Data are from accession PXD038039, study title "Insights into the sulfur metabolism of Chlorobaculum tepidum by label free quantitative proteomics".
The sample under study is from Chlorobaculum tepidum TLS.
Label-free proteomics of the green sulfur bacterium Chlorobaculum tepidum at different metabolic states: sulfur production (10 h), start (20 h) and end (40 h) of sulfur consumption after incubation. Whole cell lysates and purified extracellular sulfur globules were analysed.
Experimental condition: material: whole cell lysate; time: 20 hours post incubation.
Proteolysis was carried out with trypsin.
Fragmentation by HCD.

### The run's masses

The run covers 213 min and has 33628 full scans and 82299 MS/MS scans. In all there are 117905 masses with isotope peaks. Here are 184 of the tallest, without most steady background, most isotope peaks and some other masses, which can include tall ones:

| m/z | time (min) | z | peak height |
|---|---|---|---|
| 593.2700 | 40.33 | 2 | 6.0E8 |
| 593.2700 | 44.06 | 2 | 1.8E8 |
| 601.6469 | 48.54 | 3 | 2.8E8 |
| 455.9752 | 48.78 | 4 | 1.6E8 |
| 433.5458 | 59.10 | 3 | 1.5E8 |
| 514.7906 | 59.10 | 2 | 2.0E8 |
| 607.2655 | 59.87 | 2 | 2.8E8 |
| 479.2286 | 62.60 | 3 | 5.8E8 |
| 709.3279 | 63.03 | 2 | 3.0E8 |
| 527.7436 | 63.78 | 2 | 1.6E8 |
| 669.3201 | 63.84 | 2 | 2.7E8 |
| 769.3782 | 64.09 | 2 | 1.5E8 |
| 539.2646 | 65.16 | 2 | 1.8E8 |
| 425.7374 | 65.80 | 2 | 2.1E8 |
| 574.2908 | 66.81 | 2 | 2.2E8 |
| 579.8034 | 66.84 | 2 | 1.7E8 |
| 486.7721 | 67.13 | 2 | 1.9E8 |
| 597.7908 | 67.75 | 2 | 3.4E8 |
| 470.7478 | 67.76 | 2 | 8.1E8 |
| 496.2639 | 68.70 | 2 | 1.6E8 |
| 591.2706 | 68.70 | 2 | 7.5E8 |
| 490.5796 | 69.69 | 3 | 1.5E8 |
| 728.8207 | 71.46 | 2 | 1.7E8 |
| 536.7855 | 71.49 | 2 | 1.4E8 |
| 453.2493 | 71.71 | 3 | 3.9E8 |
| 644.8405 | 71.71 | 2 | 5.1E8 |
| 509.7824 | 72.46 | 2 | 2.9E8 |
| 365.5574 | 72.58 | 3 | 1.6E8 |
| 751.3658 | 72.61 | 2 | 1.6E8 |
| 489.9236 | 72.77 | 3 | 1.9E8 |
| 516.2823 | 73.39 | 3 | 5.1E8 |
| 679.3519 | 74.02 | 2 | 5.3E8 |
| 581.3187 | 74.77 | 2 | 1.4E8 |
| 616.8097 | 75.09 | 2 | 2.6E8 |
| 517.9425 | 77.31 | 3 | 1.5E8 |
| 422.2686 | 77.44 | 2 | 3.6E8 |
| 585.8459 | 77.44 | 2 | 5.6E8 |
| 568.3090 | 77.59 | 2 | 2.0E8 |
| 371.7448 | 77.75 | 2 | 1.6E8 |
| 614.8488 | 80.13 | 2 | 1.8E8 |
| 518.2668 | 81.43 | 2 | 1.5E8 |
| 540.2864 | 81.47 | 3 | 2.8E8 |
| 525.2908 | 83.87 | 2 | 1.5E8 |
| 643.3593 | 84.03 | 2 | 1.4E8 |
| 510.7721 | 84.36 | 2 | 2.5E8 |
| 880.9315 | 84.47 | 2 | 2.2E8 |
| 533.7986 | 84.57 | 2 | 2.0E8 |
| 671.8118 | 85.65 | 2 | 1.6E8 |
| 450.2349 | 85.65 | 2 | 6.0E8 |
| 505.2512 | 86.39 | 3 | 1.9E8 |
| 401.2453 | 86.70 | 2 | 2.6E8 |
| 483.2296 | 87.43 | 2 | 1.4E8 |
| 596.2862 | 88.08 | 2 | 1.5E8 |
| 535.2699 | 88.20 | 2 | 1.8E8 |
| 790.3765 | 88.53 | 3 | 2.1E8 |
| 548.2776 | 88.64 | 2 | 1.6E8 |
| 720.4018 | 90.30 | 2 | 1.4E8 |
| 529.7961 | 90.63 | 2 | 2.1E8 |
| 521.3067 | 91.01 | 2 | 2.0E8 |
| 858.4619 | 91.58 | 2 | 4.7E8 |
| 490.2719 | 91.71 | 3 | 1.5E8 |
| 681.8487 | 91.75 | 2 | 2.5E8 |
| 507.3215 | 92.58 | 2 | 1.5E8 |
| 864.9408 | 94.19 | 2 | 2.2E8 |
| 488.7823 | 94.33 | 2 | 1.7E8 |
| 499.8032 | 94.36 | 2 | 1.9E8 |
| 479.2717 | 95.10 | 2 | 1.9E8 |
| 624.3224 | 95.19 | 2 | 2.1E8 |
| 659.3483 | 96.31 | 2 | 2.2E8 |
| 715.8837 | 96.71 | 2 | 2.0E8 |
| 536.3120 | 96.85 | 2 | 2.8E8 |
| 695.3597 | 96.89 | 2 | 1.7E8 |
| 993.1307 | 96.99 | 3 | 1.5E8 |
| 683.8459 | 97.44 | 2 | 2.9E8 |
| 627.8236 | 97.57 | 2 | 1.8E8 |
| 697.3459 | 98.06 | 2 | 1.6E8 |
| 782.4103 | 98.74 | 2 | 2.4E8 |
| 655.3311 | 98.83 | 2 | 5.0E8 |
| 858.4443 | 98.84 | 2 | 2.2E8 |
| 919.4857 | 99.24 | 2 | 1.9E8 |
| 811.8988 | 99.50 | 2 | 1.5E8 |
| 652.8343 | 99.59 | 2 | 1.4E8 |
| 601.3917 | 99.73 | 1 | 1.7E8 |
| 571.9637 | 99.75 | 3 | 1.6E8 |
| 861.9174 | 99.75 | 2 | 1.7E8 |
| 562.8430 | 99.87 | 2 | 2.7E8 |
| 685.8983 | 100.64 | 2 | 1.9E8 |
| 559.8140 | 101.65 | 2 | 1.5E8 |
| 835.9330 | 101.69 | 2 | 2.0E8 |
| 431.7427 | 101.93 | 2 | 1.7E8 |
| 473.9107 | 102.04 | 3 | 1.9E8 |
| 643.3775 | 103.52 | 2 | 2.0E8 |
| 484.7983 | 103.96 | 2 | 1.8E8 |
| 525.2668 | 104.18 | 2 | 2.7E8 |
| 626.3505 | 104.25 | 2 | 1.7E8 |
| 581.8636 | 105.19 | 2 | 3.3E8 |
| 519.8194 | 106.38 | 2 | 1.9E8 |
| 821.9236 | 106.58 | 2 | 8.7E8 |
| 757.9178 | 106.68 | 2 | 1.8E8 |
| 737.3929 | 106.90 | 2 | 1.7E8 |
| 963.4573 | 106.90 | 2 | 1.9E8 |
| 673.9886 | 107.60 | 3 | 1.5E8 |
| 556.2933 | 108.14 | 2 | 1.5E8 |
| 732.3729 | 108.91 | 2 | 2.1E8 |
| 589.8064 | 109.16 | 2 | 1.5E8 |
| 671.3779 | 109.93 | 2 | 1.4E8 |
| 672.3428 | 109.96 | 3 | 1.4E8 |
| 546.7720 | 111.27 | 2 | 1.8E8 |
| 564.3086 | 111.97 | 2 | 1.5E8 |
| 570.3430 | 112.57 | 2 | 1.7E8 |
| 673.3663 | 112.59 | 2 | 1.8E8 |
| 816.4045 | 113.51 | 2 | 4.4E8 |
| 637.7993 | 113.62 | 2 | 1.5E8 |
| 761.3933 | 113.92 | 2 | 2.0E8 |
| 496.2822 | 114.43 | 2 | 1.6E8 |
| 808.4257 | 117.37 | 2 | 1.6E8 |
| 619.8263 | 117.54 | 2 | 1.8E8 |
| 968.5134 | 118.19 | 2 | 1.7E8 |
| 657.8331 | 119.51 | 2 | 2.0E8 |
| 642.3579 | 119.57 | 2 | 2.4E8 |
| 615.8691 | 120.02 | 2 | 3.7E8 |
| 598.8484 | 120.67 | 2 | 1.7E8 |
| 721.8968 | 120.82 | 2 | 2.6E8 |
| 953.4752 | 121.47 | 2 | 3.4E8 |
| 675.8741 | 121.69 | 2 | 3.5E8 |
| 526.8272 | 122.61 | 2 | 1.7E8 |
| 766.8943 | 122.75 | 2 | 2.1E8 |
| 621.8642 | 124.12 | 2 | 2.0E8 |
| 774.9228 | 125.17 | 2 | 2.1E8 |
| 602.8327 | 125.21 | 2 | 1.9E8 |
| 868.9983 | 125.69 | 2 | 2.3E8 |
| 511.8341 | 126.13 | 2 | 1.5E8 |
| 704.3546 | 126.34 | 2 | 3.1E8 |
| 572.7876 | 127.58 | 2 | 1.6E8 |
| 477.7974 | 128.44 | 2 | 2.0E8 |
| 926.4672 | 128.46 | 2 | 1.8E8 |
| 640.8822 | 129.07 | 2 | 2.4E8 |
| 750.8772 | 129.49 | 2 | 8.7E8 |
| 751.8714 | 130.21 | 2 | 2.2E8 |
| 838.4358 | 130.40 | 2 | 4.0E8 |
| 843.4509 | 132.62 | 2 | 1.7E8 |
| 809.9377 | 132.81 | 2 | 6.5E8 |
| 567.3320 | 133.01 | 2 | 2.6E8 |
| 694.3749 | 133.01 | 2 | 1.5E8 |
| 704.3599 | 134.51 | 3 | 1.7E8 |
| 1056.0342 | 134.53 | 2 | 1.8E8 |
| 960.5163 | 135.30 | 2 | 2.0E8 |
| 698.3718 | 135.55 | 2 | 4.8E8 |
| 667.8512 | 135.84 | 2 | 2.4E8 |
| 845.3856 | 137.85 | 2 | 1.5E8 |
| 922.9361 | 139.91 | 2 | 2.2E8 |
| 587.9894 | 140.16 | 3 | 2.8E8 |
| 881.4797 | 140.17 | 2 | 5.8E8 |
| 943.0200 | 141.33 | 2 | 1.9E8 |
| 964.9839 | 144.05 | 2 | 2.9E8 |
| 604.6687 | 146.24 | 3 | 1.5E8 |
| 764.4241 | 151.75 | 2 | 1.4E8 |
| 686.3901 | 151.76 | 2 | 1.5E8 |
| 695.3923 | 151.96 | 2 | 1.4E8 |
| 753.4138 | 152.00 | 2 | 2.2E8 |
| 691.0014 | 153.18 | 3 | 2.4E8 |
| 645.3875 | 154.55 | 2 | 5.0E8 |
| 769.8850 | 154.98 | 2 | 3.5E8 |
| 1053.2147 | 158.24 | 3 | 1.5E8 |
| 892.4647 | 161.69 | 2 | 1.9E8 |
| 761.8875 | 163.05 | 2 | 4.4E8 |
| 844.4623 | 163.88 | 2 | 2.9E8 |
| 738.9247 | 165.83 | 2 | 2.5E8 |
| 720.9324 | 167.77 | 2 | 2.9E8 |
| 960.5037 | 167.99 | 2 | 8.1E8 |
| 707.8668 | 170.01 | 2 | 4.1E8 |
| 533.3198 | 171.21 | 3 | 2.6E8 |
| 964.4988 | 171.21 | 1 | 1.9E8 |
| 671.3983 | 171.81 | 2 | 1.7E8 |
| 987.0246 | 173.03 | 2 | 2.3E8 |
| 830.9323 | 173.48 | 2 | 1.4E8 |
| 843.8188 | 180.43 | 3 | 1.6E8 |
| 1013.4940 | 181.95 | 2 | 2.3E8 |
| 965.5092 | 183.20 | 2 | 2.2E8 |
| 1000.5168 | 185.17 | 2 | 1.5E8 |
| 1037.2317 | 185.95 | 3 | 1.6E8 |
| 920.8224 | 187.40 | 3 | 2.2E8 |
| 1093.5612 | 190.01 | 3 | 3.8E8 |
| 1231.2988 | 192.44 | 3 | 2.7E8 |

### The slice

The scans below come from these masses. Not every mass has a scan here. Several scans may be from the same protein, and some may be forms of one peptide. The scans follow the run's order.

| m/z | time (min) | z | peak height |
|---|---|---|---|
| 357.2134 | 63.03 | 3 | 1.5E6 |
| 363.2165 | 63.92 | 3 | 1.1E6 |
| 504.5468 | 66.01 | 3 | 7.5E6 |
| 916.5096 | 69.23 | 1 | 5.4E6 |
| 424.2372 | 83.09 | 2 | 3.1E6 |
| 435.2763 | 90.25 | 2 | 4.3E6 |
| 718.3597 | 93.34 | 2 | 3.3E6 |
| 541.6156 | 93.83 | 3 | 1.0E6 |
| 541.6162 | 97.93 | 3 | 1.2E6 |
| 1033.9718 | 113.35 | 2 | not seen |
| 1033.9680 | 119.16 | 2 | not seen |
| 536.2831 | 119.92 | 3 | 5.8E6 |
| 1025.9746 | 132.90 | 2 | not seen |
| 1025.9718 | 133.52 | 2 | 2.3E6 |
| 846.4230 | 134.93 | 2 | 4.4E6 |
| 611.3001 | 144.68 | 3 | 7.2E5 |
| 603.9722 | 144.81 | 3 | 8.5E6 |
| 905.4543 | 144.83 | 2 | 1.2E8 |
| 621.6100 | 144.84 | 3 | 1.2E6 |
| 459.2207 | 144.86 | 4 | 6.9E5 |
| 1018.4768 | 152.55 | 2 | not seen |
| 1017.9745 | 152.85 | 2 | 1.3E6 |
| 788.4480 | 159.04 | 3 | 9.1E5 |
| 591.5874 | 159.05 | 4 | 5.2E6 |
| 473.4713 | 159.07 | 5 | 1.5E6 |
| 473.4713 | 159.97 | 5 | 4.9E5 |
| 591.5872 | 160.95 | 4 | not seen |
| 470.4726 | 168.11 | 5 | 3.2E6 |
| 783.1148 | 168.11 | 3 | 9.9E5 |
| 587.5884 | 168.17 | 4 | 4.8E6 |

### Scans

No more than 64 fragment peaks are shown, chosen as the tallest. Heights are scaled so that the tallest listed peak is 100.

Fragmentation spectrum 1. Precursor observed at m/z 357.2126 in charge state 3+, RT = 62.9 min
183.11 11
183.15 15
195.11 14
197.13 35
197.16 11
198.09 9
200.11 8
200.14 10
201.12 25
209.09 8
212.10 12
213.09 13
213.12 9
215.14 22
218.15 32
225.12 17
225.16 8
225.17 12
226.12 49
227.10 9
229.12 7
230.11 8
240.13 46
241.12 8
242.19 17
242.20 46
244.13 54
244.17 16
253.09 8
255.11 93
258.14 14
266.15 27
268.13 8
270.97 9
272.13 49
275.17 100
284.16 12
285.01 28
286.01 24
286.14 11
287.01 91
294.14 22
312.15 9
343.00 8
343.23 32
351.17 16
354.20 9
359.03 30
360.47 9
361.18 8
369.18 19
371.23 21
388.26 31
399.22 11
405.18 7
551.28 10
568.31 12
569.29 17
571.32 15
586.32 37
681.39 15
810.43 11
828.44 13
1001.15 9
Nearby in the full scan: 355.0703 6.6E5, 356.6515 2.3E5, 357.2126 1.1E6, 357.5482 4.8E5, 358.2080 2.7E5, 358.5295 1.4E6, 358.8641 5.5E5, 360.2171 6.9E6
Ions assigned: 200.14 is y2-H2O, 201.12 is y2-NH3, 218.15 is y2, 225.16 is b2-NH3, 240.13 is int S(-h2o)IG, 242.19 is b2, 258.14 is y3-NH3, 275.17 is y3, 294.14 is int IES(-h2o)-H2O, 312.15 is int IES(-h2o), 343.23 is a3, 354.20 is b3-NH3, 369.18 is int ES(-h2o)IG, 371.23 is b3, 388.26 is y4, 568.31 is y6-H2O, 569.29 is y6-NH3, 586.32 is y6, 681.39 is y7-H2O, 810.43 is y8-H2O, 828.44 is y8
Best hit: IKEIES(-h2o)IGAK (toss-up); alternatively IKEIE(-h2o)SIGAK (toss-up)
Protein: NmrA-like domain-containing protein (CT1084, Q8KDG6)

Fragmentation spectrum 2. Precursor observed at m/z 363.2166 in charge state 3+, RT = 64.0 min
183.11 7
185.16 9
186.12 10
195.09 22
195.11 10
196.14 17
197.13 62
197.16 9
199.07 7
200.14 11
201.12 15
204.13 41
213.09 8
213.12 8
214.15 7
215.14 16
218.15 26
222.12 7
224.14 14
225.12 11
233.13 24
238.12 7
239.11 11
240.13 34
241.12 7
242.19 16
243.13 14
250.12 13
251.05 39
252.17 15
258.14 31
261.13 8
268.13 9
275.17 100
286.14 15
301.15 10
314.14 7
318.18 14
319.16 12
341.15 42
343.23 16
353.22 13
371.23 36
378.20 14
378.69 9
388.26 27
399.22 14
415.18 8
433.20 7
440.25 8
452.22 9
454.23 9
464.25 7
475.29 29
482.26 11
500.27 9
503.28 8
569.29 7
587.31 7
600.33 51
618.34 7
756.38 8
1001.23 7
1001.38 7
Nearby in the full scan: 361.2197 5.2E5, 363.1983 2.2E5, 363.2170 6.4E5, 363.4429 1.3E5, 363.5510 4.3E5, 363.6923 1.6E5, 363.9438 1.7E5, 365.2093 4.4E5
Ions assigned: 200.14 is y2-H2O, 201.12 is y2-NH3, 218.15 is y2, 242.19 is b2, 258.14 is y3-NH3, 275.17 is y3, 343.23 is a3, 353.22 is b3-H2O, 371.23 is b3, 388.26 is y4, 475.29 is y5, 500.27 is int KEIE, 587.31 is y6-NH3
Best hit: IKEIESIGAK (near certain)
Protein: NmrA-like domain-containing protein (CT1084, Q8KDG6)

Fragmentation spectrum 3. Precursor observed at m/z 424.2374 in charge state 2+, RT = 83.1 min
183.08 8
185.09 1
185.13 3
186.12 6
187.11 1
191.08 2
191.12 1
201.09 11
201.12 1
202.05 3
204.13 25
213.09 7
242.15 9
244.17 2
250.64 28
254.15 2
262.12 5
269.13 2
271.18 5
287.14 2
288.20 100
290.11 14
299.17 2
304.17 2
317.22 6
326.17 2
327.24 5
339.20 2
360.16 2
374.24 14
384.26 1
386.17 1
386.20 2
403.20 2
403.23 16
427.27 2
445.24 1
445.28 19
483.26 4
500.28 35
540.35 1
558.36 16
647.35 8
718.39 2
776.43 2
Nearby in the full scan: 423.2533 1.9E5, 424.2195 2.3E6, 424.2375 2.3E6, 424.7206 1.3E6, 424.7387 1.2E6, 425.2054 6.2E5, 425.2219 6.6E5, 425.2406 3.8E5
Ions assigned: 186.12 is y2-H2O, 187.11 is y2-NH3, 204.13 is y2, 242.15 is int IAG, 262.12 is a2, 290.11 is b2, 299.17 is int AGIG, 317.22 is y3, 374.24 is y4, 403.20 is b3, 445.28 is y5, 558.36 is y6, 776.43 is y7
Best hit: AW(diox)IAGIGK (very likely)
Protein: NmrA-like domain-containing protein (CT1084, Q8KDG6)

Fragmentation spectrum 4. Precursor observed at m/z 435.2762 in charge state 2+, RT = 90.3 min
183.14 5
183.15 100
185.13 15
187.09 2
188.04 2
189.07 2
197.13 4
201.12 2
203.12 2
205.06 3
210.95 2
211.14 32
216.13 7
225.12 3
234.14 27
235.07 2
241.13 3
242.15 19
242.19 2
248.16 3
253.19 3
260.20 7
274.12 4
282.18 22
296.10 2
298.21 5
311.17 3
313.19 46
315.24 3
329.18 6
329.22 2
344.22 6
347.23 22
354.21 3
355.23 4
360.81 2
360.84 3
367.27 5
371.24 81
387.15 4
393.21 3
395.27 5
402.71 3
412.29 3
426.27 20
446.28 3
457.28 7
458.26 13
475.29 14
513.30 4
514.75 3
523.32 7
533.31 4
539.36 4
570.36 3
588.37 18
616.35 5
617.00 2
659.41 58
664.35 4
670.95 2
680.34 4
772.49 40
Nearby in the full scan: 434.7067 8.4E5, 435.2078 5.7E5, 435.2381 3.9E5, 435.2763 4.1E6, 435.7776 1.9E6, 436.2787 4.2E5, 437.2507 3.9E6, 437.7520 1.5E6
Ions assigned: 183.15 is a2, 185.13 is int LA, 201.12 is int LS, 211.14 is b2, 216.13 is y2-H2O, 234.14 is y2, 242.15 is int IQ, 282.18 is b3, 298.21 is int LAI, 311.17 is int QLS-H2O, 313.19 is int AIQ, 329.18 is int QLS, 329.22 is y3-H2O, 347.23 is y3, 355.23 is int IQL, 367.27 is a4, 395.27 is b4, 426.27 is parent-H2O^2, 457.28 is y4-H2O, 458.26 is y4-NH3, 475.29 is y4, 523.32 is b5, 570.36 is y5-H2O, 588.37 is y5, 659.41 is y6, 772.49 is y7
Best hit: PLAIQLSK (near certain)
Protein: NmrA-like domain-containing protein (CT1084, Q8KDG6)

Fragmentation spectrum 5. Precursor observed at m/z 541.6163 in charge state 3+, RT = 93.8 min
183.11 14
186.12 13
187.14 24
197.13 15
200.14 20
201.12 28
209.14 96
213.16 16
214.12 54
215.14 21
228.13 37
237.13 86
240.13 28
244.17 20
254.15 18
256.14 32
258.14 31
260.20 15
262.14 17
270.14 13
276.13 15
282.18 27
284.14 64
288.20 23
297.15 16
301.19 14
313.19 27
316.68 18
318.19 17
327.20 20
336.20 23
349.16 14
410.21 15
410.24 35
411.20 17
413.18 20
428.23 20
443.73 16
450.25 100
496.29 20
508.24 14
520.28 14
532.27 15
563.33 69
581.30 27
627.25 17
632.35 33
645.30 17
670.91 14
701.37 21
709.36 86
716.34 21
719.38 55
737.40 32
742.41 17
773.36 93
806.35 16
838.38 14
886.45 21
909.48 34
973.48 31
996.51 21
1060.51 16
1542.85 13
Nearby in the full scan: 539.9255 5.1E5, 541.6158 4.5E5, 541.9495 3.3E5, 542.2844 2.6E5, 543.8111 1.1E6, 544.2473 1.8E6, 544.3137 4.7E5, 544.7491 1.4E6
Ions assigned: 183.11 is int LS-H2O, 186.12 is int VN-CO, 200.14 is int NL-CO, 201.12 is int LS, 209.14 is a2, 214.12 is int VN, 228.13 is int NL, 237.13 is b2, 240.13 is int SIG-H2O, 258.14 is int SIG, 262.14 is y2, 313.19 is int VVN, 316.68 is b6-H2O^2, 318.19 is b3-H2O, 327.20 is int VNL, 336.20 is b3, 443.73 is y8^2, 450.25 is b4, 508.24 is y4, 520.28 is parent-CH4SO^3, 563.33 is b5, 581.30 is y5-CH4SO, 632.35 is b6-H2O, 645.30 is y5, 709.36 is y7-CH4SO, 716.34 is y6, 719.38 is b7-H2O, 737.40 is b7, 773.36 is y7, 886.45 is y8, 909.48 is y9-CH4SO, 973.48 is y9, 996.51 is y10-CH4SO, 1060.51 is y10
Best hit: HVVNLSSIGAHM(ox)VDK (near certain)
Protein: NmrA-like domain-containing protein (CT1084, Q8KDG6)

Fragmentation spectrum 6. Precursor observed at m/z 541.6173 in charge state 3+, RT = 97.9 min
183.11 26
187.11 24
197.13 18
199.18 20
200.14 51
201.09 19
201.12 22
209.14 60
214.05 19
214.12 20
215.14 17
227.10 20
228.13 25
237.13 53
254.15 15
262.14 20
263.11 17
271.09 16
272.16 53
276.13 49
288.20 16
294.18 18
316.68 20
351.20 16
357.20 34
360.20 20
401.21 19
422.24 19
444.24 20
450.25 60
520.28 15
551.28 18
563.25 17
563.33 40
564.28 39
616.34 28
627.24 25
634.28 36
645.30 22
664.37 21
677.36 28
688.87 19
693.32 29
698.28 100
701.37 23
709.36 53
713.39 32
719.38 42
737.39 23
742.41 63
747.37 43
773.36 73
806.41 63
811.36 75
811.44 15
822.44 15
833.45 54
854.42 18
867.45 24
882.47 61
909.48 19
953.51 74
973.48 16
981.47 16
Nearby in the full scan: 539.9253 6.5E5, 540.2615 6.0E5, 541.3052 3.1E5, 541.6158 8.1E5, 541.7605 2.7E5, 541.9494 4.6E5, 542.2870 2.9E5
Same precursor as scan 5, but 4 min later. Shared peaks include that scan's b2, b4, b5, b7, y2, y5, y7 and y9.
Ions assigned: 209.14 is a2, 237.13 is b2, 262.14 is y2, 316.68 is b6-H2O^2, 360.20 is b7-H2O^2, 444.24 is y4-CH4SO, 450.25 is b4, 520.28 is parent-CH4SO^3, 563.33 is b5, 645.30 is y5, 709.36 is y7-CH4SO, 719.38 is b7-H2O, 737.39 is b7, 773.36 is y7, 822.44 is y8-CH4SO, 833.45 is b8-NH3, 909.48 is y9-CH4SO, 973.48 is y9
Best hit: HVVNLSSIGAHM(ox)VDK (near certain)
Protein: NmrA-like domain-containing protein (CT1084, Q8KDG6)
Probable co-eluting peptide: KAAFLEAGFK (2+), giving 200.14 is b2, 294.18 is y2, 351.20 is y3, 422.24 is y4, 551.28 is y5, 664.37 is y6, 811.44 is y7, 882.47 is y8, 953.51 is y9

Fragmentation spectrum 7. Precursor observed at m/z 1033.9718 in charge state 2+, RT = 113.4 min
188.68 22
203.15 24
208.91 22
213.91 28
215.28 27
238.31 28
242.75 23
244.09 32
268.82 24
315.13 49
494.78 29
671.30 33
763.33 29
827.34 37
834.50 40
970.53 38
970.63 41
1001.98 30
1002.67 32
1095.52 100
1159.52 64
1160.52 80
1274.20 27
Ions assigned: 244.09 is b3, 315.13 is b4, 1095.52 is y10-CH4SO, 1159.52 is y10, 1160.52 is y10 M+1
Best hit: GADAVFTM(ox)VPPNM(ox)NAADWK (toss-up)
Protein: NmrA-like domain-containing protein (CT1084, Q8KDG6), if the peptide is right

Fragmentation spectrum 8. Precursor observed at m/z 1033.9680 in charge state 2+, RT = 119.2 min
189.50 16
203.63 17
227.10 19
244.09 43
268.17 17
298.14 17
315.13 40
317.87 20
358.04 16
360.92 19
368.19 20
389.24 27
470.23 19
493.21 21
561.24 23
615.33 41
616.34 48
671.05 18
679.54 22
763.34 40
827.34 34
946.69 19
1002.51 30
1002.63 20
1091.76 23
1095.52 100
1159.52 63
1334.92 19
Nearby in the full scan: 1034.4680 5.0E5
Ions assigned: 244.09 is b3, 315.13 is b4, 1095.52 is y10-CH4SO, 1159.52 is y10
Best hit: GADAVFTM(ox)VPPNM(ox)NAADWK (toss-up)
Protein: NmrA-like domain-containing protein (CT1084, Q8KDG6), if the peptide is right

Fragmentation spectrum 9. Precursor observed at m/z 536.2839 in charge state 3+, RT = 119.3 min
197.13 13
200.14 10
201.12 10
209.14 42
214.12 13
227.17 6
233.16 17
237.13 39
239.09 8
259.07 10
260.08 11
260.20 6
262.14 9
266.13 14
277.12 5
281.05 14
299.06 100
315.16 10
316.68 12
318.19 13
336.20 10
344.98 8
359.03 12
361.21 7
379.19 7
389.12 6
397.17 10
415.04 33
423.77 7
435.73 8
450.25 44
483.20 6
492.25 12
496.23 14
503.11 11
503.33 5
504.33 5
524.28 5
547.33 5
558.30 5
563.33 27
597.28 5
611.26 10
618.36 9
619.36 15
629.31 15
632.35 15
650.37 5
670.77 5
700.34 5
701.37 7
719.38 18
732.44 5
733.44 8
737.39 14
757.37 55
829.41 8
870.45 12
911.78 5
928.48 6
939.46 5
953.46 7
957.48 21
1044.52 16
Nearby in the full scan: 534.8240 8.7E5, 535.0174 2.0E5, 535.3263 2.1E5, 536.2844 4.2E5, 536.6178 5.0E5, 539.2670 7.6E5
Relative to scan 5, this peptide measures about 16.00 Da lighter. Recurring here: scan 5's b2, b3, b4, b5, b7 and y2. Moved by the same mass: scan 5's y4 to 492.25, y5 to 629.31, y6 to 700.34, y7 to 757.37, y8 to 870.45.
Ions assigned: 201.12 is int LS, 209.14 is a2, 214.12 is int VN, 237.13 is b2, 262.14 is y2, 266.13 is int GAH, 315.16 is y5^2, 316.68 is b6-H2O^2, 318.19 is b3-H2O, 336.20 is b3, 361.21 is y3, 379.19 is y7^2, 397.17 is int GAHM, 435.73 is y8^2, 450.25 is b4, 483.20 is int HMVD, 492.25 is y4, 558.30 is b11^2, 563.33 is b5, 629.31 is y5, 632.35 is b6-H2O, 650.37 is b6, 700.34 is y6, 719.38 is b7-H2O, 737.39 is b7, 757.37 is y7, 870.45 is y8, 957.48 is y9, 1044.52 is y10
Best hit: HVVNLSSIGAHMVDK (near certain)
Protein: NmrA-like domain-containing protein (CT1084, Q8KDG6)

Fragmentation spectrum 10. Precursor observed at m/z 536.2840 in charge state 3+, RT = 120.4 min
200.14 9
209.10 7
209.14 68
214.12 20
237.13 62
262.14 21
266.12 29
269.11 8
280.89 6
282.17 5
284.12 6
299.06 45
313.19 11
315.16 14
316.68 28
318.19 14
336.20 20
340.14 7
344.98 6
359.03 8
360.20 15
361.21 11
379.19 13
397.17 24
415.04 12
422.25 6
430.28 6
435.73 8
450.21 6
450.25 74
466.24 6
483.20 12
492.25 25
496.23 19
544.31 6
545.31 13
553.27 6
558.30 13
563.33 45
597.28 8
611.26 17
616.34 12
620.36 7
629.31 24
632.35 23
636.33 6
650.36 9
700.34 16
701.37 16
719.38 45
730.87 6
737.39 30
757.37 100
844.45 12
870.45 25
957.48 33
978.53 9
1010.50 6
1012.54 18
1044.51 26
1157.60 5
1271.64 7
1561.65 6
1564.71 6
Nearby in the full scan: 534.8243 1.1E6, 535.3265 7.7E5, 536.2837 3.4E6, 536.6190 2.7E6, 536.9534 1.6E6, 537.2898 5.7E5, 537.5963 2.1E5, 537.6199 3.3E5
Same precursor as scan 9. Recurring here: scan 9's y5^2, y6, y7, y7^2, y8, y8^2, y9 and y10.
Ions assigned: 209.10 is int AH, 209.14 is a2, 214.12 is int VN, 237.13 is b2, 262.14 is y2, 266.12 is int GAH, 269.11 is int HM, 282.17 is b5^2, 313.19 is int VVN, 315.16 is y5^2, 316.68 is b6-H2O^2, 318.19 is b3-H2O, 336.20 is b3, 340.14 is int AHM, 360.20 is b7-H2O^2, 361.21 is y3, 379.19 is y7^2, 397.17 is int GAHM, 422.25 is a4, 435.73 is y8^2, 450.25 is b4, 483.20 is int HMVD, 492.25 is y4, 558.30 is b11^2, 563.33 is b5, 629.31 is y5, 632.35 is b6-H2O, 636.33 is y12^2, 650.36 is b6, 700.34 is y6, 719.38 is b7-H2O, 730.87 is b14^2, 737.39 is b7, 757.37 is y7, 870.45 is y8, 957.48 is y9, 978.53 is b10, 1044.51 is y10, 1157.60 is y11, 1271.64 is y12
Best hit: HVVNLSSIGAHMVDK (near certain)
Protein: NmrA-like domain-containing protein (CT1084, Q8KDG6)
Probable co-eluting peptide: M(ox)VLVHPADIADIAAR (3+), giving 430.28 is y4, 545.31 is y5, 616.34 is y6, 844.45 is y8, 1012.54 is y10

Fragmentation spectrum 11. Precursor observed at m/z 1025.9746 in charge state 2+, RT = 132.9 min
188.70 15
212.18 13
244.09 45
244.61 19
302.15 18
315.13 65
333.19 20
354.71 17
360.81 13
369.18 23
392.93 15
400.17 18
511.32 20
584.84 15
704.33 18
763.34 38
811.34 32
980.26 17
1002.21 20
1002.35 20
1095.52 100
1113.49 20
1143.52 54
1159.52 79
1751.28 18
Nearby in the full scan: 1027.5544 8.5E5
Ions assigned: 244.09 is b3, 315.13 is b4, 333.19 is y2, 704.33 is y6, 1143.52 is y10
Best hit: GADAVFTM(ox)VPPNMNAADWK (likely); alternatively GADAVFTMVPPNM(ox)NAADWK (long shot)
Protein: NmrA-like domain-containing protein (CT1084, Q8KDG6)

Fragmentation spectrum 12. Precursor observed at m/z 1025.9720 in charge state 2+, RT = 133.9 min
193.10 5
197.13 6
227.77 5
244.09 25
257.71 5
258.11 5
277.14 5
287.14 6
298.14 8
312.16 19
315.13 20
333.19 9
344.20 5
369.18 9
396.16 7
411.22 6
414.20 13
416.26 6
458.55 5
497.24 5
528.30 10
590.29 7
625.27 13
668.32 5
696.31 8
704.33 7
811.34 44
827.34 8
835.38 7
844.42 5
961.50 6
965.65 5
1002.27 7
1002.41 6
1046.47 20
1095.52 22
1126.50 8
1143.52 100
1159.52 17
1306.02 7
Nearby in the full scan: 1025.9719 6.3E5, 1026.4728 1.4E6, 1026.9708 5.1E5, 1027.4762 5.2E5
Ions assigned: 197.13 is int VP, 244.09 is b3, 258.11 is int ADA, 287.14 is a4, 315.13 is b4, 333.19 is y2, 396.16 is int FTM(ox), 414.20 is b5, 590.29 is y5, 625.27 is int PPNMNA, 704.33 is y6, 835.38 is y7, 844.42 is b9-CH4SO, 1046.47 is y9, 1126.50 is y10-NH3, 1143.52 is y10
Best hit: GADAVFTM(ox)VPPNMNAADWK (near certain)
Protein: NmrA-like domain-containing protein (CT1084, Q8KDG6)

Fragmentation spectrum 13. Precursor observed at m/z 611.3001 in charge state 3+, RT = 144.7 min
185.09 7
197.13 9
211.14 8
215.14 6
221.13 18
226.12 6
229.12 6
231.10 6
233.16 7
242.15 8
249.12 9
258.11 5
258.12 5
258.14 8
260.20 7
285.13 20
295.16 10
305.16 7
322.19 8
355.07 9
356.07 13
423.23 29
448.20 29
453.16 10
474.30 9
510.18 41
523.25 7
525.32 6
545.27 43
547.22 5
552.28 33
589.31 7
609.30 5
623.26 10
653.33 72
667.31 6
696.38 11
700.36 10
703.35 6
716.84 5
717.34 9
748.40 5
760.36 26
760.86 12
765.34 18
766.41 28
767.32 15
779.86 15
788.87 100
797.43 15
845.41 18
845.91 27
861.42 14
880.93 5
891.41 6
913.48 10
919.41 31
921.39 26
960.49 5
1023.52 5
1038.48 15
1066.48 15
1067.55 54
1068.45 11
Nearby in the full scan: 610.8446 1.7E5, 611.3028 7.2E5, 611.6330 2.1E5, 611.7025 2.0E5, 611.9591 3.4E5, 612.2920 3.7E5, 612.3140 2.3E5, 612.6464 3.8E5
Ions assigned: 197.13 is int LT-H2O, 215.14 is int LT, 221.13 is int TF-CO, 231.10 is int TE, 242.15 is int AIG, 249.12 is int TF, 258.14 is int IGS, 305.16 is y2-NH3, 322.19 is y2, 423.23 is y3, 453.16 is int SVE(na)D, 552.28 is y4, 653.33 is y5, 667.31 is y11^2, 716.84 is y12^2, 748.40 is y6-H2O, 765.34 is b8, 766.41 is y6, 779.86 is y14-H2O^2, 788.87 is y14^2, 845.41 is y15^2, 845.91 is y15^2 M+1, 880.93 is y16^2, 891.41 is a10, 913.48 is y7, 919.41 is b10, 1038.48 is a11, 1066.48 is b11, 1067.55 is y9
Best hit: AAIGSVEDPGFLTETFR, carrying a sodium ion in place of a proton (+21.982 Da) at an undetermined site (very likely)
Protein: NmrA-like domain-containing protein (CT1084, Q8KDG6)

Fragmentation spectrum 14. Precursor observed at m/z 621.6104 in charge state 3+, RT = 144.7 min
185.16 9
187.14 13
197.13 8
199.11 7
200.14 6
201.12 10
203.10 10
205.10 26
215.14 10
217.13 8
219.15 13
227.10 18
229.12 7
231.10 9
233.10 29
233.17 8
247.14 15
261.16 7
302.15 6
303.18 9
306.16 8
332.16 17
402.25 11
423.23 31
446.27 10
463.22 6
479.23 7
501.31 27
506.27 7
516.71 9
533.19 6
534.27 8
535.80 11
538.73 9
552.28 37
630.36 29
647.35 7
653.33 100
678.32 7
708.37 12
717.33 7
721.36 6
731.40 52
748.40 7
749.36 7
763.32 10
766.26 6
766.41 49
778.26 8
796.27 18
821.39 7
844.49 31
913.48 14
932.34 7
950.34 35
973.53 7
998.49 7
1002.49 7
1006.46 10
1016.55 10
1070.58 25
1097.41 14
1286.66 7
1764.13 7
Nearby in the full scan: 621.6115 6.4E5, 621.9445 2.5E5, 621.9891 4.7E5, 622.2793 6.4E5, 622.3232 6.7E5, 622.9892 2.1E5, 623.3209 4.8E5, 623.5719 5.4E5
Ions assigned: 302.15 is int PGF, 423.23 is y3, 534.27 is y4-H2O, 552.28 is y4, 653.33 is y5, 748.40 is y6-H2O, 766.41 is y6, 778.26 is b8-H2O, 796.27 is b8, 913.48 is y7, 932.34 is b10-H2O, 950.34 is b10, 1097.41 is b11
Best hit: AAIGSVEDPGFLTETFR plus an iron(III) ion in place of three protons (+52.911 Da), site not determined (toss-up)
Protein: NmrA-like domain-containing protein (CT1084, Q8KDG6), if the peptide is right

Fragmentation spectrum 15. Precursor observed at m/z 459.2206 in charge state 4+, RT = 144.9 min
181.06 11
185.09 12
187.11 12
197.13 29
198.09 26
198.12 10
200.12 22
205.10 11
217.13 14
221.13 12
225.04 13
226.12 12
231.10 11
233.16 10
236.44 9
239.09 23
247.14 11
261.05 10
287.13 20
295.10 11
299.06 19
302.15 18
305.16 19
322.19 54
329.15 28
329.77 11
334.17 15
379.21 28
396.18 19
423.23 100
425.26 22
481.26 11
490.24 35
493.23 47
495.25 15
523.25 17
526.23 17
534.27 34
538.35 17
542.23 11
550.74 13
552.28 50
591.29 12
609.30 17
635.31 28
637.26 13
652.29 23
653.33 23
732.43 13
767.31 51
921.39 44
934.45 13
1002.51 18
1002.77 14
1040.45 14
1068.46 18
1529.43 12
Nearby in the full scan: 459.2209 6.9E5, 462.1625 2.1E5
Against scan 13, the neutral mass is about 1.97 Da heavier. Recurring here: that scan's y2, y3, y4 and y5. Moved by the same mass: that scan's b8 to 767.31, b10 to 921.39, b11 to 1068.46.
Ions assigned: 302.15 is int PGF, 305.16 is y2-NH3, 322.19 is y2, 423.23 is y3, 534.27 is y4-H2O, 552.28 is y4, 635.31 is y5-H2O, 652.29 is b7, 653.33 is y5, 767.31 is b8, 921.39 is b10, 1068.46 is b11
Best hit: AAIGSVEDPGFLTETFR with an aluminium ion in place of three protons (+23.958 Da) (unlocalised) (very likely)
Protein: NmrA-like domain-containing protein (CT1084, Q8KDG6)

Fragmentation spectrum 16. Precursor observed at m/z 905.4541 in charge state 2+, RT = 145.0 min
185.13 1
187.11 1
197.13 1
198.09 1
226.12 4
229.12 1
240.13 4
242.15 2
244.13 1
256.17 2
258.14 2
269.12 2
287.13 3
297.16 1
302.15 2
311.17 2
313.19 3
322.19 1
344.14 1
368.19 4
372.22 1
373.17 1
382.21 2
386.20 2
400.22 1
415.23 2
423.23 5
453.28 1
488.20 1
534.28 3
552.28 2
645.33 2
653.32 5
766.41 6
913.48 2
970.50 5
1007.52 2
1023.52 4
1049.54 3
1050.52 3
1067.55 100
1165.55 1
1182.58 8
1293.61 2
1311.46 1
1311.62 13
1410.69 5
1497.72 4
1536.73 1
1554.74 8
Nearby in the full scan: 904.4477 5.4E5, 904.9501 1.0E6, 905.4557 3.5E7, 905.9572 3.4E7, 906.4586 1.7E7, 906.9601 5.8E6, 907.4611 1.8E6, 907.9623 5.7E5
Compared with scan 13, the neutral mass is about 21.98 Da lighter. Shared peaks include scan 13's y2, y3, y4, y5, y6, y7 and y9.
Ions assigned: 185.13 is int AI, 187.11 is int SV, 226.12 is int GSV-H2O, 229.12 is int VE, 240.13 is int IGS-H2O, 242.15 is int AIG, 244.13 is int GSV, 256.17 is b3, 258.14 is int IGS, 302.15 is int PGF, 313.19 is b4, 322.19 is y2, 344.14 is int VED, 372.22 is a5, 373.17 is int GSVE, 382.21 is b5-H2O, 400.22 is b5, 415.23 is int PGFL, 423.23 is y3, 534.28 is y9^2, 552.28 is y4, 645.33 is int PGFLTE, 653.32 is y5, 766.41 is y6, 913.48 is y7, 970.50 is y8, 1049.54 is y9-H2O, 1050.52 is y9-NH3, 1067.55 is y9, 1165.55 is y10-NH3, 1182.58 is y10, 1293.61 is y11-H2O, 1311.62 is y11, 1410.69 is y12, 1497.72 is y13, 1536.73 is y14-H2O, 1554.74 is y14
Best hit: AAIGSVEDPGFLTETFR (near certain)
Protein: NmrA-like domain-containing protein (CT1084, Q8KDG6)

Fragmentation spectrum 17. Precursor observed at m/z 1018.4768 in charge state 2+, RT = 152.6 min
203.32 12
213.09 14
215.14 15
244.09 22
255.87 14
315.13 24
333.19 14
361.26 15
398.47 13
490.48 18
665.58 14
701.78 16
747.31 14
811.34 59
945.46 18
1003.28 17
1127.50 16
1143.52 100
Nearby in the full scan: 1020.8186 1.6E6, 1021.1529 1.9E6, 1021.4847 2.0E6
Ions assigned: 244.09 is b3, 315.13 is b4, 333.19 is y2, 1143.52 is y10
Best hit: GADAVFTMVPPNMNAADWK picked at isotope +1 (toss-up)
Protein: NmrA-like domain-containing protein (CT1084, Q8KDG6), if the peptide is right

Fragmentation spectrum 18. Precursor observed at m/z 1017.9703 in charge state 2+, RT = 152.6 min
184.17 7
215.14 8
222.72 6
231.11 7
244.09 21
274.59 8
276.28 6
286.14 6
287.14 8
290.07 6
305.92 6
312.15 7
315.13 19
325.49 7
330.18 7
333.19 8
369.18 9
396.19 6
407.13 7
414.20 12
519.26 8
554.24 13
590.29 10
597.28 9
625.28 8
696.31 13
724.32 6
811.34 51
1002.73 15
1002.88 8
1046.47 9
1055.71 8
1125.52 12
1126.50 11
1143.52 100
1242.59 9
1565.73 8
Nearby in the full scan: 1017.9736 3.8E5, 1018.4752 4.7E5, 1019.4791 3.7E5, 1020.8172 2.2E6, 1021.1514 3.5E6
Compared with scan 12, this peptide measures about 16.00 Da lighter. The peaks in common include scan 12's b3, b4, b5, y2, y5, y9 and y10.
Ions assigned: 244.09 is b3, 286.14 is int DAV, 287.14 is a4, 315.13 is b4, 333.19 is y2, 396.19 is b5-H2O, 414.20 is b5, 519.26 is y4, 554.24 is int PPNMN, 590.29 is y5, 625.28 is int PPNMNA, 1046.47 is y9, 1125.52 is y10-H2O, 1126.50 is y10-NH3, 1143.52 is y10, 1242.59 is y11
Best hit: GADAVFTMVPPNMNAADWK (near certain)
Protein: NmrA-like domain-containing protein (CT1084, Q8KDG6)

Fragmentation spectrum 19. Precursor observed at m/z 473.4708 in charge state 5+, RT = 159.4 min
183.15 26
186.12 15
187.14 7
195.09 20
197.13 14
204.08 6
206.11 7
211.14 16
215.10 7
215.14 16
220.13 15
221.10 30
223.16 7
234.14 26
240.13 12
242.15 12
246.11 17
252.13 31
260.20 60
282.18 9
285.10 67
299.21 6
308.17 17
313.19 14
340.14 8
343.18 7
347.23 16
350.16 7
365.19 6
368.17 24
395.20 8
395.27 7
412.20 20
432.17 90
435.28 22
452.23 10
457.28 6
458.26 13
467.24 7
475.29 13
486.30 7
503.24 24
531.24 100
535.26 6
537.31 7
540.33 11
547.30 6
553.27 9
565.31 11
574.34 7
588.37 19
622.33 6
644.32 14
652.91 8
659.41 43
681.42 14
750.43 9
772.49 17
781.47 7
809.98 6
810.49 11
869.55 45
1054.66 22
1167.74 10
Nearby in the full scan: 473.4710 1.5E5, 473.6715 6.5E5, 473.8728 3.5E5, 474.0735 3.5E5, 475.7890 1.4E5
Compared with scan 4, this peptide measures about 1493.78 Da heavier. Shared peaks include that scan's y2, y3, y4, y5, y6 and y7.
Ions assigned: 183.15 is int PL-CO, 186.12 is int GK, 187.14 is int IT-CO, 195.09 is int GH, 197.13 is int IT-H2O, 211.14 is int PL, 215.14 is int IT, 221.10 is b2-CH4SO, 234.14 is y2, 242.15 is int IQ, 246.11 is int TGS, 282.18 is int PLA, 285.10 is b2, 299.21 is int IGK, 308.17 is int LGH, 313.19 is int AIQ, 347.23 is y3, 365.19 is int GHIG, 368.17 is b3-CH4SO, 395.20 is int SLGH, 395.27 is int PLAI, 432.17 is b3, 435.28 is y8^2, 457.28 is y4-H2O, 458.26 is y4-NH3, 467.24 is b4-CH4SO, 475.29 is y4, 503.24 is a4, 531.24 is b4, 540.33 is y16^3, 588.37 is y5, 644.32 is b5, 652.91 is y12^2, 659.41 is y6, 681.42 is y13^2, 772.49 is y7, 781.47 is y15^2, 809.98 is y16^2, 810.49 is y16^2 M+1, 869.55 is y8, 1054.66 is y10, 1167.74 is y11
Best hit: M(ox)HFVITGSLGHIGKPLAIQLSK (near certain)
Protein: NmrA-like domain-containing protein (CT1084, Q8KDG6)

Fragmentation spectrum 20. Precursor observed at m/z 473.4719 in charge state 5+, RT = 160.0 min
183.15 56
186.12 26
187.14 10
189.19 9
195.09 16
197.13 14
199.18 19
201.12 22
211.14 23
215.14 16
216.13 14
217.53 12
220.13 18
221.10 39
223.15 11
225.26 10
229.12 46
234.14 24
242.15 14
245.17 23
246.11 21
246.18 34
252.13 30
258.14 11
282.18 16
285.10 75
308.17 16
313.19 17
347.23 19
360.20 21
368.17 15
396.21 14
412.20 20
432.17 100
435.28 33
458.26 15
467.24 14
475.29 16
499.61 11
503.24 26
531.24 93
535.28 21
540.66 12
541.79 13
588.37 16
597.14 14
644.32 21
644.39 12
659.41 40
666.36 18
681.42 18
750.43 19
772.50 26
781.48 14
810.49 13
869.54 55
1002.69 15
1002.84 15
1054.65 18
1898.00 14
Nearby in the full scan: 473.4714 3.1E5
The same precursor as scan 19. The peaks in common include that scan's y5, y6, y7, y8, y8^2, y10, y13^2 and y15^2.
Ions assigned: 183.15 is int PL-CO, 186.12 is int GK, 187.14 is int IT-CO, 195.09 is int GH, 197.13 is int IT-H2O, 201.12 is int SL, 211.14 is int PL, 215.14 is int IT, 216.13 is y2-H2O, 221.10 is b2-CH4SO, 234.14 is y2, 242.15 is int IQ, 246.11 is int TGS, 258.14 is int GSL, 282.18 is int PLA, 285.10 is b2, 308.17 is int LGH, 313.19 is int AIQ, 347.23 is y3, 368.17 is b3-CH4SO, 432.17 is b3, 435.28 is y8^2, 458.26 is y4-NH3, 467.24 is b4-CH4SO, 475.29 is y4, 503.24 is a4, 531.24 is b4, 588.37 is y5, 644.32 is b5, 644.39 is y12-NH3^2, 659.41 is y6, 681.42 is y13^2, 772.50 is y7, 781.48 is y15^2, 869.54 is y8, 1054.65 is y10
Best hit: M(ox)HFVITGSLGHIGKPLAIQLSK (near certain)
Protein: NmrA-like domain-containing protein (CT1084, Q8KDG6)

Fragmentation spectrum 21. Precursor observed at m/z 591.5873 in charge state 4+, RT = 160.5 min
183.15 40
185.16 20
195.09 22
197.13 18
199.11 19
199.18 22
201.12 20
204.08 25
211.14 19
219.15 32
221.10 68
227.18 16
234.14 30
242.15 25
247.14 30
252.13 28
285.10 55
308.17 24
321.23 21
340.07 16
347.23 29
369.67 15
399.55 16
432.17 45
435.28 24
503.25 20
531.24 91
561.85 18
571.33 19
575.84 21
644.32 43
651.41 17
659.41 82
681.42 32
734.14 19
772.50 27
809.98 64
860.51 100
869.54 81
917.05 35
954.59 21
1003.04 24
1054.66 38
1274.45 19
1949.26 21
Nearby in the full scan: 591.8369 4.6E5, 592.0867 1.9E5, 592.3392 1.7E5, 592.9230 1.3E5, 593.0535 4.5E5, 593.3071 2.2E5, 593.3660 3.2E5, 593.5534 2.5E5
The same neutral mass as scan 19, in a different charge state. Shared peaks include that scan's y3, y6, y7, y8, y8^2, y10, y13^2 and y16^2.
Ions assigned: 183.15 is int PL-CO, 195.09 is int GH, 201.12 is int SL, 211.14 is int PL, 219.15 is int FV-CO, 221.10 is b2-CH4SO, 234.14 is y2, 242.15 is int IQ, 247.14 is int FV, 285.10 is b2, 308.17 is int LGH, 347.23 is y3, 432.17 is b3, 435.28 is y8^2, 503.25 is a4, 531.24 is b4, 644.32 is b5, 659.41 is y6, 681.42 is y13^2, 772.50 is y7, 809.98 is y16^2, 860.51 is y17^2, 869.54 is y8, 917.05 is y18^2, 1054.66 is y10
Best hit: M(ox)HFVITGSLGHIGKPLAIQLSK (near certain)
Protein: NmrA-like domain-containing protein (CT1084, Q8KDG6)

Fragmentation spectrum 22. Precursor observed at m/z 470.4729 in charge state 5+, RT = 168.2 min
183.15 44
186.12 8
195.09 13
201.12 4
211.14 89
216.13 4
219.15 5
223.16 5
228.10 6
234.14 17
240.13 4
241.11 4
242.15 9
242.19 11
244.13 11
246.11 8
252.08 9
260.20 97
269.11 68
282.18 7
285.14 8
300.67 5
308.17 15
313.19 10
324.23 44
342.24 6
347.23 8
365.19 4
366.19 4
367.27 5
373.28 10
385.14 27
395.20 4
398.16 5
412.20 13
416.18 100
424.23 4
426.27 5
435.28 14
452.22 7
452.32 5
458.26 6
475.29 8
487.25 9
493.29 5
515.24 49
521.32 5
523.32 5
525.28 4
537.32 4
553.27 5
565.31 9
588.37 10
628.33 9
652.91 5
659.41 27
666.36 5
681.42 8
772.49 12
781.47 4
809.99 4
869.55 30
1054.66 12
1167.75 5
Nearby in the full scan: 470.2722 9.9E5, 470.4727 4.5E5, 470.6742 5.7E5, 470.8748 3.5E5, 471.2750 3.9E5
Ions assigned: 183.15 is int PL-CO, 186.12 is int GK, 195.09 is int GH, 201.12 is int SL, 211.14 is int PL, 216.13 is y2-H2O, 228.10 is int TGS-H2O, 234.14 is y2, 241.11 is a2, 242.15 is int IQ, 246.11 is int TGS, 269.11 is b2, 282.18 is int PLA, 285.14 is int HF, 308.17 is int LGH, 313.19 is int AIQ, 347.23 is y3, 365.19 is b6^2, 395.20 is int SLGH, 398.16 is b3-H2O, 416.18 is b3, 426.27 is y8-H2O^2, 435.28 is y8^2, 458.26 is y4-NH3, 475.29 is y4, 487.25 is a4, 515.24 is b4, 521.32 is y15^3, 523.32 is int PLAIQ, 588.37 is y5, 628.33 is b5, 652.91 is y12^2, 659.41 is y6, 681.42 is y13^2, 772.49 is y7, 781.47 is y15^2, 809.99 is y16^2, 869.55 is y8, 1054.66 is y10, 1167.75 is y11
Best hit: MHFVITGSLGHIGKPLAIQLSK picked at isotope +1 (near certain)
Protein: NmrA-like domain-containing protein (CT1084, Q8KDG6)

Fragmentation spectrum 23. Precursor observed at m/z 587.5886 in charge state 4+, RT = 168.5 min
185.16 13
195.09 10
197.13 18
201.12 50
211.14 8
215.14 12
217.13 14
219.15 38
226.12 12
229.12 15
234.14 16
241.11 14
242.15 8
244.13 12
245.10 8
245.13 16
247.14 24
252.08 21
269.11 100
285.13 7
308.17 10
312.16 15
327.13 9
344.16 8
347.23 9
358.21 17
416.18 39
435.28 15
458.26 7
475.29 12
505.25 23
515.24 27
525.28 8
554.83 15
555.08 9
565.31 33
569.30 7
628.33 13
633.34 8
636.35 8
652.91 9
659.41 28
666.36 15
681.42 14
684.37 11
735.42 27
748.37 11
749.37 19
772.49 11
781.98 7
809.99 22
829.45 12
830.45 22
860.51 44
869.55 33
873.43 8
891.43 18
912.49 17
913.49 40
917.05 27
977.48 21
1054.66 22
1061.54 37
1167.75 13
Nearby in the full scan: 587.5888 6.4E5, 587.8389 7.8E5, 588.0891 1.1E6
Relative to scan 19, the neutral mass is about 15.99 Da lighter. Recurring here: that scan's y7, y8, y8^2, y10, y11, y12^2, y13^2 and y16^2. Moved by the same mass: scan 19's b2 to 269.11, b3 to 416.18, b4 to 515.24, b5 to 628.33.
Ions assigned: 195.09 is int GH, 197.13 is int IT-H2O, 201.12 is int SL, 211.14 is int PL, 215.14 is int IT, 219.15 is int FV-CO, 234.14 is y2, 241.11 is a2, 242.15 is int IQ, 247.14 is int FV, 269.11 is b2, 285.13 is int HF, 308.17 is int LGH, 347.23 is y3, 416.18 is b3, 435.28 is y8^2, 458.26 is y4-NH3, 475.29 is y4, 515.24 is b4, 554.83 is y21^4, 555.08 is y21^4 M+1, 628.33 is b5, 652.91 is y12^2, 659.41 is y6, 681.42 is y13^2, 772.49 is y7, 809.99 is y16^2, 860.51 is y17^2, 869.55 is y8, 873.43 is b8, 917.05 is y18^2, 1054.66 is y10, 1167.75 is y11
Best hit: MHFVITGSLGHIGKPLAIQLSK (near certain)
Protein: NmrA-like domain-containing protein (CT1084, Q8KDG6)

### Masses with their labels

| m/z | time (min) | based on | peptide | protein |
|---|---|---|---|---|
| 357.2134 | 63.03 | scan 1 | IKEIES(-h2o)IGAK (site uncertain) | NmrA-like domain-containing protein (Q8KDG6) |
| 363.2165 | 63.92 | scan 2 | IKEIESIGAK | NmrA-like domain-containing protein (Q8KDG6) |
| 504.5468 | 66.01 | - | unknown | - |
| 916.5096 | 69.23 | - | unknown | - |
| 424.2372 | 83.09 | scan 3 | AW(diox)IAGIGK | NmrA-like domain-containing protein (Q8KDG6) |
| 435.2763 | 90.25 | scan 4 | PLAIQLSK | NmrA-like domain-containing protein (Q8KDG6) |
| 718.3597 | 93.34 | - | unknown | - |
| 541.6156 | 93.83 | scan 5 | HVVNLSSIGAHM(ox)VDK | NmrA-like domain-containing protein (Q8KDG6) |
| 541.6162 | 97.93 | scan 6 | HVVNLSSIGAHM(ox)VDK | NmrA-like domain-containing protein (Q8KDG6) |
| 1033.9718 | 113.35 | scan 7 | GADAVFTM(ox)VPPNM(ox)NAADWK (uncertain) | NmrA-like domain-containing protein (Q8KDG6), if the peptide is right |
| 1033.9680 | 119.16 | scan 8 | GADAVFTM(ox)VPPNM(ox)NAADWK (uncertain) | NmrA-like domain-containing protein (Q8KDG6), if the peptide is right |
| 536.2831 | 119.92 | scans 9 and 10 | HVVNLSSIGAHMVDK | NmrA-like domain-containing protein (Q8KDG6) |
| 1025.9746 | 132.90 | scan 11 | GADAVFTM(ox)VPPNMNAADWK (site uncertain) | NmrA-like domain-containing protein (Q8KDG6) |
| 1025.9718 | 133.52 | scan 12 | GADAVFTM(ox)VPPNMNAADWK | NmrA-like domain-containing protein (Q8KDG6) |
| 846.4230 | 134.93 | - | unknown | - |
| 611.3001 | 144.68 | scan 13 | AAIGSVEDPGFLTETFR with a sodium ion in place of a proton (+21.982 Da); the site is not settled | NmrA-like domain-containing protein (Q8KDG6) |
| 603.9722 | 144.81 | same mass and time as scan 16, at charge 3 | AAIGSVEDPGFLTETFR | NmrA-like domain-containing protein (Q8KDG6) |
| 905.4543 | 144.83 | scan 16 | AAIGSVEDPGFLTETFR | NmrA-like domain-containing protein (Q8KDG6) |
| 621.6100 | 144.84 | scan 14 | AAIGSVEDPGFLTETFR, carrying an iron(III) ion in place of three protons (+52.911 Da) at an undetermined site (only a guess) | NmrA-like domain-containing protein (Q8KDG6), if the peptide is right |
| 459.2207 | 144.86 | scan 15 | AAIGSVEDPGFLTETFR with an aluminium ion in place of three protons (+23.958 Da); the site is not settled | NmrA-like domain-containing protein (Q8KDG6) |
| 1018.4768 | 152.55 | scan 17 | GADAVFTMVPPNMNAADWK picked at isotope +1 (uncertain) | NmrA-like domain-containing protein (Q8KDG6), if the peptide is right |
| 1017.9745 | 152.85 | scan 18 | GADAVFTMVPPNMNAADWK | NmrA-like domain-containing protein (Q8KDG6) |
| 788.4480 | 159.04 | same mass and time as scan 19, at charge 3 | M(ox)HFVITGSLGHIGKPLAIQLSK | NmrA-like domain-containing protein (Q8KDG6) |
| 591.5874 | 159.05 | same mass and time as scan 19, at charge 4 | M(ox)HFVITGSLGHIGKPLAIQLSK | NmrA-like domain-containing protein (Q8KDG6) |
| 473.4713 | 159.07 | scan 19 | M(ox)HFVITGSLGHIGKPLAIQLSK | NmrA-like domain-containing protein (Q8KDG6) |
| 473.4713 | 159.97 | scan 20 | M(ox)HFVITGSLGHIGKPLAIQLSK | NmrA-like domain-containing protein (Q8KDG6) |
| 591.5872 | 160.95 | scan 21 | M(ox)HFVITGSLGHIGKPLAIQLSK | NmrA-like domain-containing protein (Q8KDG6) |
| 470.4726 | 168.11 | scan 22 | MHFVITGSLGHIGKPLAIQLSK picked at isotope +1 | NmrA-like domain-containing protein (Q8KDG6) |
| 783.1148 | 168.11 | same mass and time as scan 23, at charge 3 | MHFVITGSLGHIGKPLAIQLSK | NmrA-like domain-containing protein (Q8KDG6) |
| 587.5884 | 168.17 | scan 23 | MHFVITGSLGHIGKPLAIQLSK | NmrA-like domain-containing protein (Q8KDG6) |

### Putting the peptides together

- Scans 1, 2, 3, 4, 5, 6, 9, 10, 11, 12, 13, 15, 16, 18, 19, 20, 21, 22 and 23: 7 peptides of NmrA-like domain-containing protein (CT1084, Q8KDG6). These scans cover residues 1-22, 37-90 and 103-117 of its 295 residues. Scans 7, 8, 14 and 17 may belong here too.